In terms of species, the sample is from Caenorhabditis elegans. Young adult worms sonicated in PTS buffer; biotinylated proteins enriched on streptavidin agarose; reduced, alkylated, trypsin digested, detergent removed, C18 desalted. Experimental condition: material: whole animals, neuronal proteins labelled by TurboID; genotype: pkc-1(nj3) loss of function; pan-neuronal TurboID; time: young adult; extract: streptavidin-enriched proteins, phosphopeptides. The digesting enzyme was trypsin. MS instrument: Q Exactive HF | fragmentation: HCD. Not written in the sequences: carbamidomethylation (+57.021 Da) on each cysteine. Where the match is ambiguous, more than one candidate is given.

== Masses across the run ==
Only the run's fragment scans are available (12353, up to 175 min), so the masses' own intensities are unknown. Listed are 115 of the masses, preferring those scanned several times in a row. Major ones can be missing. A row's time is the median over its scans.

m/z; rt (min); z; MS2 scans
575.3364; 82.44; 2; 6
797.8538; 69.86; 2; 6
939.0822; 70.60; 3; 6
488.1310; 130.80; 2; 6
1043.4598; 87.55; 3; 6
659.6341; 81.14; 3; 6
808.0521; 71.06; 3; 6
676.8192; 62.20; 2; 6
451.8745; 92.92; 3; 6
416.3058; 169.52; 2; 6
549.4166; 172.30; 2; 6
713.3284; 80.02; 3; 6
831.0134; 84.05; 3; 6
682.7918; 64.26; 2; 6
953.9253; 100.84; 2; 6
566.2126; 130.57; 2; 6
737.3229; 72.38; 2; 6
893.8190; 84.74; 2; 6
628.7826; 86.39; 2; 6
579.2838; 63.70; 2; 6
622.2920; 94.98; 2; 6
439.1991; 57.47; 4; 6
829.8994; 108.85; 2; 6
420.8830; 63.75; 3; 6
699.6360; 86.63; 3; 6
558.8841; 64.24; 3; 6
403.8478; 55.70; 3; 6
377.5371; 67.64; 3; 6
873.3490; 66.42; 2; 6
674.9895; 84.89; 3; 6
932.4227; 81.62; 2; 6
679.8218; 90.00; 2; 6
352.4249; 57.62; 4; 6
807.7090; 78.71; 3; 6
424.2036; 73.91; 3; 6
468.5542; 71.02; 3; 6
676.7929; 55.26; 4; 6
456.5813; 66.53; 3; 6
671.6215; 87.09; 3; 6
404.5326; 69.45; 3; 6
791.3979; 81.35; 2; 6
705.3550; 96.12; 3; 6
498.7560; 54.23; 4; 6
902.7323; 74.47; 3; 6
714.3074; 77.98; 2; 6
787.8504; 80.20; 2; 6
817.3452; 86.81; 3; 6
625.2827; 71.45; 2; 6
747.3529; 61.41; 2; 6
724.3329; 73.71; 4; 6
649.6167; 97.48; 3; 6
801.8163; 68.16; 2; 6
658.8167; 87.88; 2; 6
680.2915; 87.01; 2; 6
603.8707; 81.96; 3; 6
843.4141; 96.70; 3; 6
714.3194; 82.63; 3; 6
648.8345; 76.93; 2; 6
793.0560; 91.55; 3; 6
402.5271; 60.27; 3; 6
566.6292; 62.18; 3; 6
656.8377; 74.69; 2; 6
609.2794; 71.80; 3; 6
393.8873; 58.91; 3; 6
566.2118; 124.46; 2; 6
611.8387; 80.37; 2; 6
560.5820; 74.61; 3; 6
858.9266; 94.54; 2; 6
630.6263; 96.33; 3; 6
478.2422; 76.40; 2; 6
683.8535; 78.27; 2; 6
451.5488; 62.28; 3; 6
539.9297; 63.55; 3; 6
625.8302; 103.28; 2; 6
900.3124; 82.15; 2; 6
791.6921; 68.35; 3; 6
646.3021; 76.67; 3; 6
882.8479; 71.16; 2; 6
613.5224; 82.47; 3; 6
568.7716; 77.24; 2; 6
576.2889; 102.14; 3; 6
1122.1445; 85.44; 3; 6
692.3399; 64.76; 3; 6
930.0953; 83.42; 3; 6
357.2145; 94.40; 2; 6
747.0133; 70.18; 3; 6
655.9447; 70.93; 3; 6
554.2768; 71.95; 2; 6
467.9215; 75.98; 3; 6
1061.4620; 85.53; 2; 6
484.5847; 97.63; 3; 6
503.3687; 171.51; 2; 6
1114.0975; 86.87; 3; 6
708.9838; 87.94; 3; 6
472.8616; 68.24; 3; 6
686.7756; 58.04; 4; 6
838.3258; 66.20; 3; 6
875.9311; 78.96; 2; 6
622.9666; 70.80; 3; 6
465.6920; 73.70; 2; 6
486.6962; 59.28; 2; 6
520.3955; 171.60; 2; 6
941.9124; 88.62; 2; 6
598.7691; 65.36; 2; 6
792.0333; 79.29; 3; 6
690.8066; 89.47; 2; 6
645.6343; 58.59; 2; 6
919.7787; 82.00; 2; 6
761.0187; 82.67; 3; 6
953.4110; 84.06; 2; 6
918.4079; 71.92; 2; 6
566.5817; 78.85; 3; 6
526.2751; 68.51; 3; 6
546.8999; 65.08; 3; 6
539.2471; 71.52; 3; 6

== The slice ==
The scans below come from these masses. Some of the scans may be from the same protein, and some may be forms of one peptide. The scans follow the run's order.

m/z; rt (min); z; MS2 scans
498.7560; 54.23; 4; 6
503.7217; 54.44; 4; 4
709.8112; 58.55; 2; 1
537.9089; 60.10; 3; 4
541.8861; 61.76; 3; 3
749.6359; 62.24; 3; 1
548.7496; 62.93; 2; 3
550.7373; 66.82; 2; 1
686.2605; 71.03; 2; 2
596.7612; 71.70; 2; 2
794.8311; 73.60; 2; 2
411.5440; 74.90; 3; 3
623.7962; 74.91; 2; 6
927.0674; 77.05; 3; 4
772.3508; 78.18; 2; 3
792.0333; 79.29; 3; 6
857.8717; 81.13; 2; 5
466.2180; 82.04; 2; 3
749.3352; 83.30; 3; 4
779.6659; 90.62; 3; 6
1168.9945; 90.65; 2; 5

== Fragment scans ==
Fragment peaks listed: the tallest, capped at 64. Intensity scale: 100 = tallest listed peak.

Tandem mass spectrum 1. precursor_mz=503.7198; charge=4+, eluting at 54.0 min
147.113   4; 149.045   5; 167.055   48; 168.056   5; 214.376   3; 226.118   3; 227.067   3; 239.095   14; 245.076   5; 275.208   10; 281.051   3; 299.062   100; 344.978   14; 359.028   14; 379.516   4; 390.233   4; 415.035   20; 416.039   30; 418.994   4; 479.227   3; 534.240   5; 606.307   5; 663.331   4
Annotation:
ion	m/z
y(1)	147.113
b(2)-18	227.067
b(2)	245.076
y(2)	275.208
y(3)	390.233
prec-98^4+	479.227
b(9)-98^2+	534.240
y(5)	606.307
y(6)	663.331
Best match: (ac)-SDEEKRPNS(ph)PSGSEDKK (0.80); else (ac)-SDEEKRPNSPS(ph)GSEDKK (0.05)
The peaks do not settle the modification site.

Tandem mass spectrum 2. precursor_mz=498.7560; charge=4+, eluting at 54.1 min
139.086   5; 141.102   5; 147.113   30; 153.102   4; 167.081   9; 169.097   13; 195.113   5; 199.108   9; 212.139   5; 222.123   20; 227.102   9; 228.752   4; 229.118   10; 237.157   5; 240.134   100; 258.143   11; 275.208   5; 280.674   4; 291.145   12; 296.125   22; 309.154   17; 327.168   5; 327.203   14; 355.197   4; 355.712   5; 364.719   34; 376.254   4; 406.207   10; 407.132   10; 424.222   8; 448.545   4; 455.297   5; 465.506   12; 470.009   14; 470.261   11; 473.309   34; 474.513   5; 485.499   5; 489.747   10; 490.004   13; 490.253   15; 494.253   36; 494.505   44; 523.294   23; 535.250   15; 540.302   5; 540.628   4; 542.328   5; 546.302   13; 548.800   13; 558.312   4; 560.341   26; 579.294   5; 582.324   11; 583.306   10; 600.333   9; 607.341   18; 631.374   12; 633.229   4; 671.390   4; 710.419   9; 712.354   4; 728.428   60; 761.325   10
Annotation:
ion	m/z
y(1)	147.113
b(3)-18^2+	169.097
int PT	199.108
int EP	227.102
y(4)^2+	237.157
b(2)-18	240.134
b(2)	258.143
y(2)	275.208
y(5)^2+	280.674
a(3)	327.203
b(3)	355.197
y(3)	376.254
b(4)-18	424.222
y(4)-18	455.297
y(4)	473.309
prec-18^4+	494.253
prec-17^4+	494.505
y(5)-18	542.328
y(5)	560.341
int PSTSVK	600.333
b(7)-17	712.354
Best match: KEPSTSVKPVS(ph)DPSPTKK (0.40); else KEPS(ph)TSVKPVSDPSPTKK (0.20); else KEPSTS(ph)VKPVSDPSPTKK (0.15); else KEPSTSVKPVSDPS(ph)PTKK (0.10)
The peaks do not settle the modification site.

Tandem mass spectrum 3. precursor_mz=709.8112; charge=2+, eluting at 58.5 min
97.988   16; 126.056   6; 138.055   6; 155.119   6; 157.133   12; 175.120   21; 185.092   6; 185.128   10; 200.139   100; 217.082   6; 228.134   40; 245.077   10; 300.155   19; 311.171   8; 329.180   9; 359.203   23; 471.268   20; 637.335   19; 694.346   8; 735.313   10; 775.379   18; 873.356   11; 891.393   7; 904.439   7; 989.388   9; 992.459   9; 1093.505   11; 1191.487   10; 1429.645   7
Annotation:
ion	m/z
y(1)	175.120
int PS	185.092
a(2)	200.139
b(2)	228.134
b(3)-18	311.171
b(3)	329.180
y(3)	359.203
y(9)	989.388
y(10)-98	992.459
y(11)-98	1093.505
y(11)	1191.487
Best match: NITTSSTTSS(ph)PSR (0.40); else NITTS(ph)STTSSPSR (0.15); else NITTSS(ph)TTSSPSR (0.15); else NITTSST(ph)TSSPSR (0.10)
The peaks do not settle the modification site.

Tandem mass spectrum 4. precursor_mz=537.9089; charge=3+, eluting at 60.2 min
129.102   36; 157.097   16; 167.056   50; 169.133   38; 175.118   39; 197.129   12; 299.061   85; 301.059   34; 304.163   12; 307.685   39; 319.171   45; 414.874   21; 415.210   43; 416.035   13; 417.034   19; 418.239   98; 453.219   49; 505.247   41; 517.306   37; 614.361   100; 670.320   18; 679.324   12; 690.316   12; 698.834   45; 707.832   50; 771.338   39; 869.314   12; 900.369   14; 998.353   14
Annotation:
ion	m/z
int VG-28	129.102
int VG	157.097
int PV-28	169.133
y(1)	175.118
int PV	197.129
y(6)^2+	307.685
y(3)	319.171
y(4)	418.239
prec-98^3+	505.247
y(5)	517.306
y(6)	614.361
b(13)-98^2+	670.320
b(7)-98	771.338
b(7)	869.314
b(8)-98	900.369
b(8)	998.353
Best match: S(ph)RQNTSDEPVVGSR (0.35); else SRQNT(ph)SDEPVVGSR (0.35); else SRQNTS(ph)DEPVVGSR (0.20)
The peaks do not settle the modification site.

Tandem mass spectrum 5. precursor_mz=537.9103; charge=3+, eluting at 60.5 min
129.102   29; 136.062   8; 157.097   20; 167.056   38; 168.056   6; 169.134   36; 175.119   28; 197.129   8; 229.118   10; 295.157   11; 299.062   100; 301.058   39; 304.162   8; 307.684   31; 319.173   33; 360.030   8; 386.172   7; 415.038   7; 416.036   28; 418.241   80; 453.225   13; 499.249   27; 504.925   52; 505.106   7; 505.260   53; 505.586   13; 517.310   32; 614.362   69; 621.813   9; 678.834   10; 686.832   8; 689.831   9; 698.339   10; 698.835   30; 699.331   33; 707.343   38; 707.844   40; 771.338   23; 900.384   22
Annotation:
ion	m/z
y(1)	175.119
y(6)^2+	307.684
y(3)	319.173
b(7)-98^2+	386.172
y(4)	418.241
y(5)	517.310
y(6)	614.362
b(7)-98	771.338
b(8)-98	900.384
Best match: S(ph)RQNTSDEPVVGSR (0.35); else SRQNTS(ph)DEPVVGSR (0.25); else SRQNT(ph)SDEPVVGSR (0.25)
The peaks do not settle the modification site.

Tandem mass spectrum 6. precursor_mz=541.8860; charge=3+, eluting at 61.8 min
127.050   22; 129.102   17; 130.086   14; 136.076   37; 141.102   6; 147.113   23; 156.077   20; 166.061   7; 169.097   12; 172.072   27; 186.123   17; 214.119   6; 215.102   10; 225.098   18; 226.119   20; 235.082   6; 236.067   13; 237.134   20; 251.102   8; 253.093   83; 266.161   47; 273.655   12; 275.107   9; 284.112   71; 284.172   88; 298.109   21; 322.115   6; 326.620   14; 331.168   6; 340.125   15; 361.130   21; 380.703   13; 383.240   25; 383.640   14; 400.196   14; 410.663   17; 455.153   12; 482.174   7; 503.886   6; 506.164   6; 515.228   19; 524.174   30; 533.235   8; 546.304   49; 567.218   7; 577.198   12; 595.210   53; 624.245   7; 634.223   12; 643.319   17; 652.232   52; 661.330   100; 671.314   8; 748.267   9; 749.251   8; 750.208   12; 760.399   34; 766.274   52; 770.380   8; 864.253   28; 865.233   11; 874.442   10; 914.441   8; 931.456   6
Annotation:
ion	m/z
b(2)^2+	127.050
y(1)-18	129.102
y(1)-17	130.086
imm(Y)	136.076
y(1)	147.113
int GN	172.072
int NV-28	186.123
int NV	214.119
int VD	215.102
a(2)	225.098
b(2)-18	235.082
int VH	237.134
b(2)	253.093
y(2)-18	266.161
y(4)^2+	273.655
y(2)	284.172
b(6)-98^2+	298.109
b(3)-18	322.115
b(7)-98^2+	326.620
y(5)^2+	331.168
b(3)	340.125
y(6)^2+	380.703
y(3)	383.240
b(8)-98^2+	383.640
int YVH	400.196
b(4)	455.153
int DYVH	515.228
b(5)-98	524.174
y(4)	546.304
b(6)-98	595.210
y(5)-18	643.319
b(7)-98	652.232
y(5)	661.330
b(7)	750.208
y(6)	760.399
b(8)-98	766.274
b(8)	864.253
y(7)	874.442
y(8)-17	914.441
y(8)	931.456
Best match: DHSDS(ph)AGNVDYVHK (0.98)

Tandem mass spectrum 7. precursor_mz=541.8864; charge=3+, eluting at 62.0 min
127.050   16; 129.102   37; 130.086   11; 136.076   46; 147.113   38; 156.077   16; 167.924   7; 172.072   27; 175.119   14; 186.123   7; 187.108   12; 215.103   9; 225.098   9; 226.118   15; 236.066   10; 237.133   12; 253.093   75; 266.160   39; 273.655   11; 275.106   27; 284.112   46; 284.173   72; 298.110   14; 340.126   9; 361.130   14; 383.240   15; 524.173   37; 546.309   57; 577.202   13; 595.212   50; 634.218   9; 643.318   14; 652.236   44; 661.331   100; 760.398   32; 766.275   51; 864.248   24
Same precursor as scan 6 and at about the same time. The peaks in common include that scan's b(3), b(8), y(1), y(2), y(3), y(4)^2+, y(5) and y(6).
Annotation:
ion	m/z
b(2)^2+	127.050
y(1)-18	129.102
y(1)-17	130.086
imm(Y)	136.076
y(1)	147.113
int GN	172.072
int VD-28	187.108
int VD	215.103
a(2)	225.098
int VH	237.133
b(2)	253.093
y(2)-18	266.160
y(4)^2+	273.655
y(2)	284.173
b(6)-98^2+	298.110
b(3)	340.126
y(3)	383.240
b(5)-98	524.173
b(6)-98	595.212
y(5)-18	643.318
b(7)-98	652.236
y(5)	661.331
y(6)	760.398
b(8)-98	766.275
b(8)	864.248
Best match: DHSDS(ph)AGNVDYVHK (0.85); else DHS(ph)DSAGNVDYVHK (0.10)
The peaks do not settle the modification site.

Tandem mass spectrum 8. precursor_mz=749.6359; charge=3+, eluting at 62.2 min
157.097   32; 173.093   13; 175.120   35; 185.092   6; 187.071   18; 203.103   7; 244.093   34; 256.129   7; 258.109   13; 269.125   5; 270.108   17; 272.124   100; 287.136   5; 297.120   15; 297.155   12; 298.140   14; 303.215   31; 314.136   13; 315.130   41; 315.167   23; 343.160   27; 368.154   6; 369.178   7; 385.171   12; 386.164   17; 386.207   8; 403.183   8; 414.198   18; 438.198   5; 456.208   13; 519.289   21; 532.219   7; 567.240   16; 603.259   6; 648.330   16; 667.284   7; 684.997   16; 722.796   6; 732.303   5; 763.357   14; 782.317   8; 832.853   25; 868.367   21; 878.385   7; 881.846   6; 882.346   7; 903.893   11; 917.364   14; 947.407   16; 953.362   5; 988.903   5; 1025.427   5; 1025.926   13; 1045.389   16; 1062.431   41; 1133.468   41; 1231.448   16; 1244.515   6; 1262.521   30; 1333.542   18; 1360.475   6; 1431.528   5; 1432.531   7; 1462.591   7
Annotation:
ion	m/z
b(2)	157.097
int AT	173.093
y(1)	175.120
int TT-18	185.092
int DA	187.071
int TT	203.103
int GDA	244.093
int DAA	258.109
b(3)	272.124
y(2)	303.215
int GDAA	315.130
a(4)	315.167
b(4)	343.160
int ATTE	403.183
b(5)	414.198
y(4)	519.289
y(10)-98^2+	567.240
y(5)	648.330
y(12)-98^2+	667.284
y(6)	763.357
y(14)-98^2+	782.317
y(15)-98^2+	832.853
y(16)-98^2+	868.367
y(7)	878.385
y(15)^2+	881.846
y(15)^2+ isotope	882.346
y(17)-98^2+	903.893
y(16)^2+	917.364
y(8)-98	947.407
y(20)-98^2+	1025.427
y(8)	1045.389
y(9)-98	1062.431
y(10)-98	1133.468
y(10)	1231.448
y(11)-98	1262.521
y(12)-98	1333.542
y(11)	1360.475
y(12)	1431.528
y(12) isotope	1432.531
y(13)-98	1462.591
Best match: VGDAAATTEAEADS(ph)DDESEKR (0.99)

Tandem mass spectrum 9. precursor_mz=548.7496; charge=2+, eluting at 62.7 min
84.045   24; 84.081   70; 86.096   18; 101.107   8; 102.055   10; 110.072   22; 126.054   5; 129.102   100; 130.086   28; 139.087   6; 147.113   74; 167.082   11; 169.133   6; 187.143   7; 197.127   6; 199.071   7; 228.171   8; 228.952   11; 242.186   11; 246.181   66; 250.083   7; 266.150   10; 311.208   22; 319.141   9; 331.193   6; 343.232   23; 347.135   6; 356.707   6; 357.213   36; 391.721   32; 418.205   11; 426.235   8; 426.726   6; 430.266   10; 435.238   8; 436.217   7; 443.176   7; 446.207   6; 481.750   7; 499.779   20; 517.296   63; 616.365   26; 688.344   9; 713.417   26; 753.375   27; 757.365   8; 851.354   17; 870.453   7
Annotation:
ion	m/z
imm(E-18)	84.045
imm(K-17)	84.081
imm(K)	101.107
a(1)	102.055
y(1)-18	129.102
y(1)-17	130.086
y(1)	147.113
int PV-28	169.133
int PV	197.127
b(2)-18	199.071
y(2)-18	228.171
y(2)	246.181
y(3)	343.232
y(7)^2+	357.213
y(8)-98^2+	391.721
y(4)	430.266
y(9)-98^2+	435.238
y(5)	517.296
y(6)	616.365
y(7)	713.417
Best match: ESS(ph)PVSSPVK (0.90); else ES(ph)SPVSSPVK (0.05)
The peaks do not settle the modification site.

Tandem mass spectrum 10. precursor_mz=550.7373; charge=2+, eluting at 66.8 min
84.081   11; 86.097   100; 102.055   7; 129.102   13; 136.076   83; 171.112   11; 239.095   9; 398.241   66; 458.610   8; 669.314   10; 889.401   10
Annotation:
ion	m/z
imm(K-17)	84.081
imm(L/I)	86.097
y(1)-18	129.102
imm(Y)	136.076
b(2)	171.112
y(4)	398.241
y(7)-98	669.314
y(9)-98	889.401
Best match: LGYS(ph)SDPGPK (0.55); else LGYSS(ph)DPGPK (0.35)
The peaks do not settle the modification site.

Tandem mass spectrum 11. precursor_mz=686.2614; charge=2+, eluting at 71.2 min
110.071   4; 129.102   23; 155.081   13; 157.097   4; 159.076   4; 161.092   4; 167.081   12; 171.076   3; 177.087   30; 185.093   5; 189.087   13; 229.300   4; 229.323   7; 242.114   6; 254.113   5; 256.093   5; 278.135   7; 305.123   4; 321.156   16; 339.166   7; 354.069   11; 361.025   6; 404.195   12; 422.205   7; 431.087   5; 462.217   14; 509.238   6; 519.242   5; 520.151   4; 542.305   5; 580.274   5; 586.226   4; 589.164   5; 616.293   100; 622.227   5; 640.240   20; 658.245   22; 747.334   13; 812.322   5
Annotation:
ion	m/z
int PG	155.081
int PS-28	157.097
a(2)	159.076
int ST-28	161.092
int PS-18	167.081
int ST-18	171.076
y(2)	177.087
int PS	185.093
int ST	189.087
int GPS	242.114
b(3)-98	256.093
y(3)	278.135
int PGPS	339.166
b(3)	354.069
y(5)	462.217
y(6)	519.242
b(5)-18	520.151
y(7)	616.293
b(7)-98	658.245
y(8)	747.334
b(9)-98	812.322
Best match: ADS(ph)PSSMPGPSTSA (0.98)

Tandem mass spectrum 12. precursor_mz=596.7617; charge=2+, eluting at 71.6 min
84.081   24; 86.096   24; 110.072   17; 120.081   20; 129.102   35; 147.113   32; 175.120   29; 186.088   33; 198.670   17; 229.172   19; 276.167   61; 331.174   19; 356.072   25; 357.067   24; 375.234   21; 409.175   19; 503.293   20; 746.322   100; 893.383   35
Annotation:
ion	m/z
imm(F)	120.081
y(1)	175.120
b(2)	186.088
y(2)	276.167
y(3)	375.234
y(4)	503.293
y(5)	746.322
y(6)	893.383
Best match: ANNFY(ph)QVTR (0.99)

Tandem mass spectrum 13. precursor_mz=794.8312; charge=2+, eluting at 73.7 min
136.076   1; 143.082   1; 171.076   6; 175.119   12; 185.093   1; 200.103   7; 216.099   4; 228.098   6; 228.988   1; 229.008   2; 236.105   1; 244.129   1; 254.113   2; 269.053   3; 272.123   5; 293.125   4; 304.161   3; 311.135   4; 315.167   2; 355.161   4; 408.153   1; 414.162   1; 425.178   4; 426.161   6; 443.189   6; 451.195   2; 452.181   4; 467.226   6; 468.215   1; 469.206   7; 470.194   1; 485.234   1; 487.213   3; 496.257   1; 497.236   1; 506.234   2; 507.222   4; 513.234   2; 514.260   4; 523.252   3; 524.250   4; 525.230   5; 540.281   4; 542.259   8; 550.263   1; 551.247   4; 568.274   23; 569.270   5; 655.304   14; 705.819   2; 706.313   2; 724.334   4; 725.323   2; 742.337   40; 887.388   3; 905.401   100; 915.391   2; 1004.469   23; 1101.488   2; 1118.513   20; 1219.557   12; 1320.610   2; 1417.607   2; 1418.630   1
Annotation:
ion	m/z
imm(Y)	136.076
b(2)-98	171.076
y(1)	175.119
int TN	216.099
b(2)	269.053
b(3)-98	272.123
y(2)	304.161
int TNV	315.167
y(3)	467.226
b(5)-98	487.213
y(4)-18	550.263
y(4)-17	551.247
y(4)	568.274
y(5)	655.304
y(6)	742.337
y(7)-18	887.388
y(7)	905.401
y(8)	1004.469
y(9)-17	1101.488
y(9)	1118.513
y(10)	1219.557
y(11)	1320.610
Best match: TS(ph)TTNVYSSTYER (0.70); else T(ph)STTNVYSSTYER (0.30)
The peaks do not settle the modification site.

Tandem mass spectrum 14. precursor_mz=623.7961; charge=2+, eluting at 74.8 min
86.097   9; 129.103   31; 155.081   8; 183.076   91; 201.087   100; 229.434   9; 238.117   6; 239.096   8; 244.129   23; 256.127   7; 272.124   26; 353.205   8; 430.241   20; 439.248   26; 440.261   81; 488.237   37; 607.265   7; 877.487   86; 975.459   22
Annotation:
ion	m/z
imm(L/I)	86.097
int PG	155.081
b(2)-18	183.076
b(2)	201.087
int PGT-18	238.117
a(3)	244.129
int PGT	256.127
b(3)	272.124
y(9)-98^2+	439.248
y(4)	440.261
y(9)^2+	488.237
y(5)	607.265
y(9)-98	877.487
y(9)	975.459
Best match: (ac)-SAAPGTIS(ph)PPAR (0.85)

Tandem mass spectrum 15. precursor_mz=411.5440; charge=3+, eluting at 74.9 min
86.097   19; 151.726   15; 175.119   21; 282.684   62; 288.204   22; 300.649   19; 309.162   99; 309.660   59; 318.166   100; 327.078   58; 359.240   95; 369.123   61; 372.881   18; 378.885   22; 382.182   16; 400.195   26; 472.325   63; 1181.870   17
Annotation:
ion	m/z
imm(L/I)	86.097
y(1)	175.119
y(2)	288.204
y(3)	359.240
prec-98^3+	378.885
b(3)-18	382.182
b(3)	400.195
y(4)	472.325
Best match: ERNPS(ph)PLALR (0.99)

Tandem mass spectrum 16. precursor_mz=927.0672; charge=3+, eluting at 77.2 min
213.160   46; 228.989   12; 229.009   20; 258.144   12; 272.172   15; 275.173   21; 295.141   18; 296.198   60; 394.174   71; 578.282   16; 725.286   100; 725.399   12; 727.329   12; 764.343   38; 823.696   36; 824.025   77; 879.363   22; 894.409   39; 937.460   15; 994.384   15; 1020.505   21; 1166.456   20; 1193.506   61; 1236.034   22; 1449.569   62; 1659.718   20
Annotation: no ion series assigned
Best match: no peptide assigned

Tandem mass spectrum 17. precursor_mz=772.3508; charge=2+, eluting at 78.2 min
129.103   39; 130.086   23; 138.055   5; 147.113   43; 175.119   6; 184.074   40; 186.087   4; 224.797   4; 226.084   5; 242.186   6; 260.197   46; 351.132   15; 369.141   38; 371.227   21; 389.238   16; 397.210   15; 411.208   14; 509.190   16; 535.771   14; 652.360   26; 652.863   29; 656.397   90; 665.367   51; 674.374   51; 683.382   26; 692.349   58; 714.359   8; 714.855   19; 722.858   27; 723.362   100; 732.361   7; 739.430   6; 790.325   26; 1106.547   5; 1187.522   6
Annotation:
ion	m/z
y(1)-18	129.103
y(1)-17	130.086
y(1)	147.113
b(2)	186.087
y(2)-18	242.186
y(2)	260.197
y(3)-18	371.227
y(3)	389.238
int PGLE	397.210
b(4)-98	411.208
b(4)	509.190
y(6)	656.397
prec-98^2+	723.362
y(7)-98	739.430
b(7)-98	790.325
Best match: ANS(ph)RPTT(ph)PGLEIK (0.90); else ANS(ph)RPT(ph)TPGLEIK (0.10)
The peaks do not settle the modification site.

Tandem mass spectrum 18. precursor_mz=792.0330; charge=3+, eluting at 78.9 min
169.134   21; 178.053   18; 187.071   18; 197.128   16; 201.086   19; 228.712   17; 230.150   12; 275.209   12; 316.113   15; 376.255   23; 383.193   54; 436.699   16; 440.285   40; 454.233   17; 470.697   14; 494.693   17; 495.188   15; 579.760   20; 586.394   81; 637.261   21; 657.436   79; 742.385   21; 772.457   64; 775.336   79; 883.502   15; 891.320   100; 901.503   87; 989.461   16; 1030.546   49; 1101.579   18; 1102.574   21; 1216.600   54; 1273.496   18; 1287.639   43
Annotation:
ion	m/z
int PV-28	169.134
int AD	187.071
int PV	197.128
int EA	201.086
int TK	230.150
y(2)	275.209
int DAE	316.113
y(3)	376.255
int PVAD	383.193
int PLTK	440.285
int PVADA	454.233
b(9)^2+	494.693
y(5)	586.394
b(12)^2+	637.261
y(6)	657.436
y(14)^2+	742.385
y(7)	772.457
y(8)-18	883.502
b(8)	891.320
y(8)	901.503
b(10)-98	989.461
y(9)	1030.546
y(10)	1101.579
y(10) isotope	1102.574
y(11)	1216.600
b(12)	1273.496
y(12)	1287.639
Best match: VS(ph)SAHEEAPVADAEEDAPLTKK (0.60); else VSS(ph)AHEEAPVADAEEDAPLTKK (0.40)
The peaks do not settle the modification site.

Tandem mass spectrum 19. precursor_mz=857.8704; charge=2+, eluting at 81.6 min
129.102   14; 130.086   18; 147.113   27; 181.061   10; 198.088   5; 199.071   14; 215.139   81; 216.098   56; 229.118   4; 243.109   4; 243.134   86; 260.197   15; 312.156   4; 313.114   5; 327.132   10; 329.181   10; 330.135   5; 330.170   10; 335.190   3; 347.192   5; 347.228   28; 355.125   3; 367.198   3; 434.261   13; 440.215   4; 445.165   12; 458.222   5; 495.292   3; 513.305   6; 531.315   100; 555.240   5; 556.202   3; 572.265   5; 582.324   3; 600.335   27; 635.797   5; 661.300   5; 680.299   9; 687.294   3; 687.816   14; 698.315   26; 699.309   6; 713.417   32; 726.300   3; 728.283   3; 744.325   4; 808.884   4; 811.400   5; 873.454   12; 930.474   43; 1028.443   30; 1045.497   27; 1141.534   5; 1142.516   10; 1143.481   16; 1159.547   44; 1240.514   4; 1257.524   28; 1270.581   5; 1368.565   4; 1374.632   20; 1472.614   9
Annotation:
ion	m/z
y(1)-18	129.102
y(1)-17	130.086
y(1)	147.113
int SQ-18	198.088
a(2)	215.139
int SQ	216.098
int QN	243.109
b(2)	243.134
y(2)	260.197
b(3)-18	312.156
b(3)	330.170
y(3)	347.228
y(4)	434.261
b(4)-18	440.215
int SQND	445.165
b(4)	458.222
y(5)-18	513.305
y(5)	531.315
b(5)-17	555.240
b(5)	572.265
y(6)-98	600.335
y(6)-18	680.299
b(6)	687.294
y(13)-98^2+	687.816
y(6)	698.315
y(7)-98	713.417
b(7)-18	726.300
y(13)-17^2+	728.283
b(7)	744.325
prec-98^2+	808.884
y(7)	811.400
y(8)-98	873.454
y(9)-98	930.474
y(9)	1028.443
y(10)-98	1045.497
y(10)	1143.481
y(11)-98	1159.547
y(11)-17	1240.514
y(11)	1257.524
y(12)-17	1368.565
y(13)-98	1374.632
y(13)	1472.614
Best match: LESQNDGCLS(ph)PSSLK (0.99)

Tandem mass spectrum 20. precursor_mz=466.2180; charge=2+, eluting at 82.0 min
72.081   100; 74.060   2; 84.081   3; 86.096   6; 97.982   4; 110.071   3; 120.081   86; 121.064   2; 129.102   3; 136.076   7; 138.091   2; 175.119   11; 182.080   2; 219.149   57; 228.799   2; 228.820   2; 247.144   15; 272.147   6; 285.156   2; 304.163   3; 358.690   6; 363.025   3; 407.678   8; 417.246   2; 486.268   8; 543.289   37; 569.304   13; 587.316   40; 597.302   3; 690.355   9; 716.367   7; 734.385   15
Annotation:
ion	m/z
imm(V)	72.081
imm(T)	74.060
imm(L/I)	86.096
imm(F)	120.081
y(1)	175.119
a(2)	219.149
b(2)	247.144
y(2)	304.163
y(6)-18^2+	407.678
y(3)	417.246
y(4)-98	486.268
y(5)-98	587.316
y(6)-98	734.385
Best match: VFTS(ph)LER (0.85); else VFT(ph)SLER (0.10)
The peaks do not settle the modification site.

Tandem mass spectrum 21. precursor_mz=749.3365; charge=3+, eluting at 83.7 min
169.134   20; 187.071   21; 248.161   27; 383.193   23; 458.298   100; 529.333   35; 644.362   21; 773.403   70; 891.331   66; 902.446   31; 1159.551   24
Annotation:
ion	m/z
int AD	187.071
y(2)	248.161
int PVAD	383.193
y(4)	458.298
y(5)	529.333
y(6)	644.362
y(7)	773.403
b(8)	891.331
y(8)	902.446
y(11)	1159.551
Best match: VSS(ph)AHEEAPVADAEEDAPLTK (0.45); else VS(ph)SAHEEAPVADAEEDAPLTK (0.45)
The peaks do not settle the modification site.

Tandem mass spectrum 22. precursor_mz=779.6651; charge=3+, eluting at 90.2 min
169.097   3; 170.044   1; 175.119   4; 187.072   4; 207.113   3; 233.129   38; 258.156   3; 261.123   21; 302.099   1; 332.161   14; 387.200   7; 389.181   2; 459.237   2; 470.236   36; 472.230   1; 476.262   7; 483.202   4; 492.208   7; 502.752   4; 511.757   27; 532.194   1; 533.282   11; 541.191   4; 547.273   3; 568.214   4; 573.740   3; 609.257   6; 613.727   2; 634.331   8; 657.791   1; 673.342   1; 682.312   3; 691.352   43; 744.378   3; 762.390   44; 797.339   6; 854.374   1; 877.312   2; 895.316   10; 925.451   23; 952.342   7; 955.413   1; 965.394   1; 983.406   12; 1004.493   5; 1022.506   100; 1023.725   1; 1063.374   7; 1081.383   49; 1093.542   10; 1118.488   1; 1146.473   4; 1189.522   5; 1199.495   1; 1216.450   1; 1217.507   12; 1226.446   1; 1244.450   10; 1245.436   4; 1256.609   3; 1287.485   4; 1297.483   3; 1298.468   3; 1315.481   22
Annotation:
ion	m/z
int AP	169.097
y(1)	175.119
int GE	187.072
int PY-28	233.129
b(2)	258.156
int PY	261.123
int DGE	302.099
int YAP	332.161
b(3)	387.200
int PYAG	389.181
y(4)-17	459.237
b(4)-98	470.236
y(4)	476.262
b(9)-98^2+	492.208
y(10)-18^2+	502.752
y(10)^2+	511.757
b(9)-18^2+	532.194
y(5)	533.282
b(9)^2+	541.191
y(11)^2+	547.273
b(4)	568.214
b(10)-98^2+	573.740
b(11)-98^2+	609.257
b(10)-18^2+	613.727
y(6)	634.331
b(12)-98^2+	657.791
y(7)-18	673.342
b(6)-98	682.312
y(7)	691.352
y(8)-18	744.378
y(8)	762.390
b(7)-98	797.339
b(8)-98	854.374
b(7)-18	877.312
b(7)	895.316
y(9)	925.451
b(8)	952.342
b(9)-98	983.406
y(10)-18	1004.493
y(10)	1022.506
b(9)-18	1063.374
b(9)	1081.383
y(11)	1093.542
b(10)-98	1146.473
a(10)	1216.450
b(11)-98	1217.507
b(10)-18	1226.446
b(10)	1244.450
y(12)	1256.609
a(11)	1287.485
b(11)-18	1297.483
b(11)-17	1298.468
b(11)	1315.481
Best match: RTET(ph)PDDGEYAPYAGTGPGFR (0.99)

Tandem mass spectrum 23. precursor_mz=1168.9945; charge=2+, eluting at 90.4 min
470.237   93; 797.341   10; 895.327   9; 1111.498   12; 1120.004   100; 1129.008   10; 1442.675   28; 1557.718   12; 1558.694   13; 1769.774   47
Annotation:
ion	m/z
b(4)-98	470.237
b(7)-98	797.341
b(7)	895.327
prec-98^2+	1120.004
y(14)	1442.675
y(15)	1557.718
y(17)	1769.774
Best match: RTET(ph)PDDGEYAPYAGTGPGFR (0.60)

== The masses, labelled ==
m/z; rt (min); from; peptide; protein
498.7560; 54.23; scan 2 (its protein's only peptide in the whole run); KEPSTSVKPVS(ph)DPSPTKK (only a guess); Titin-like (Q20007), if the peptide is right (rests on one peptide)
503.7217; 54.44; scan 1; (ac)-SDEEKRPNS(ph)PSGSEDKK (site uncertain); T-complex protein 11-like protein 1 (G5ECL1)
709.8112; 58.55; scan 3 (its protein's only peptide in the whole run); NITTSSTTSS(ph)PSR (only a guess); ipla-2, if the peptide is right (rests on one peptide)
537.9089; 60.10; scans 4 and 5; S(ph)RQNTSDEPVVGSR (site uncertain); tbc-2
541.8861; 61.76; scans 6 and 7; DHSDS(ph)AGNVDYVHK; ifo-1
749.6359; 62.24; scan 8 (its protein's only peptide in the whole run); VGDAAATTEAEADS(ph)DDESEKR; pssy-1 (rests on one peptide)
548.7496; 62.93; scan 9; ESS(ph)PVSSPVK (site uncertain); F15G9.1
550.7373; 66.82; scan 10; LGYS(ph)SDPGPK (site uncertain); rpm-1
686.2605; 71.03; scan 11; ADS(ph)PSSMPGPSTSA; T-complex protein 11-like protein 1 (G5ECL1)
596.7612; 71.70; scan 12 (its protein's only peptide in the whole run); ANNFY(ph)QVTR; Protein kinase domain-containing protein (P91267) (rests on one peptide)
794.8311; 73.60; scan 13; TS(ph)TTNVYSSTYER (site uncertain); ifo-1
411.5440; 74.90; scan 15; ERNPS(ph)PLALR; znfx-1
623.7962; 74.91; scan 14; (ac)-SAAPGTIS(ph)PPAR; tbc-2
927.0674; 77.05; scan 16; unlabelled; -
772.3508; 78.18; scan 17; ANS(ph)RPTT(ph)PGLEIK (site uncertain); ifo-1
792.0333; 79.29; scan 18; VS(ph)SAHEEAPVADAEEDAPLTKK (site uncertain); T28D9.1
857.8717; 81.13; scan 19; LESQNDGCLS(ph)PSSLK; ampd-1
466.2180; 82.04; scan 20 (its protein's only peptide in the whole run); VFTS(ph)LER (site uncertain); pig-1 (rests on one peptide)
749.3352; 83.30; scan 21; VSS(ph)AHEEAPVADAEEDAPLTK (site uncertain); T28D9.1
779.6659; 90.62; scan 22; RTET(ph)PDDGEYAPYAGTGPGFR; cab-1
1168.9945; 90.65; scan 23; RTET(ph)PDDGEYAPYAGTGPGFR (uncertain); cab-1, if the peptide is right

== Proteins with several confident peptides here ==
- Scans 1 and 11: 2 peptides of T-complex protein 11-like protein 1 (CELE_M05D6.2, G5ECL1). These scans cover residues 2-18 and 508-521 of its 521 residues.
- Scans 4, 5 and 14: 2 peptides of PH domain-containing protein (tbc-2, Q23419). These scans cover residues 2-13 and 258-271 of its 908 residues.
- Scans 6, 7, 13 and 17: 3 peptides of Intermediate Filament Organize (ifo-1, Q20330). These scans cover residues 330-342, 803-815 and 830-843 of its 1292 residues.
- Scans 18 and 21: 2 peptides of Uncharacterized protein T28D9.1 (T28D9.1, Q10020). These scans cover residues 87-108 of its 129 residues.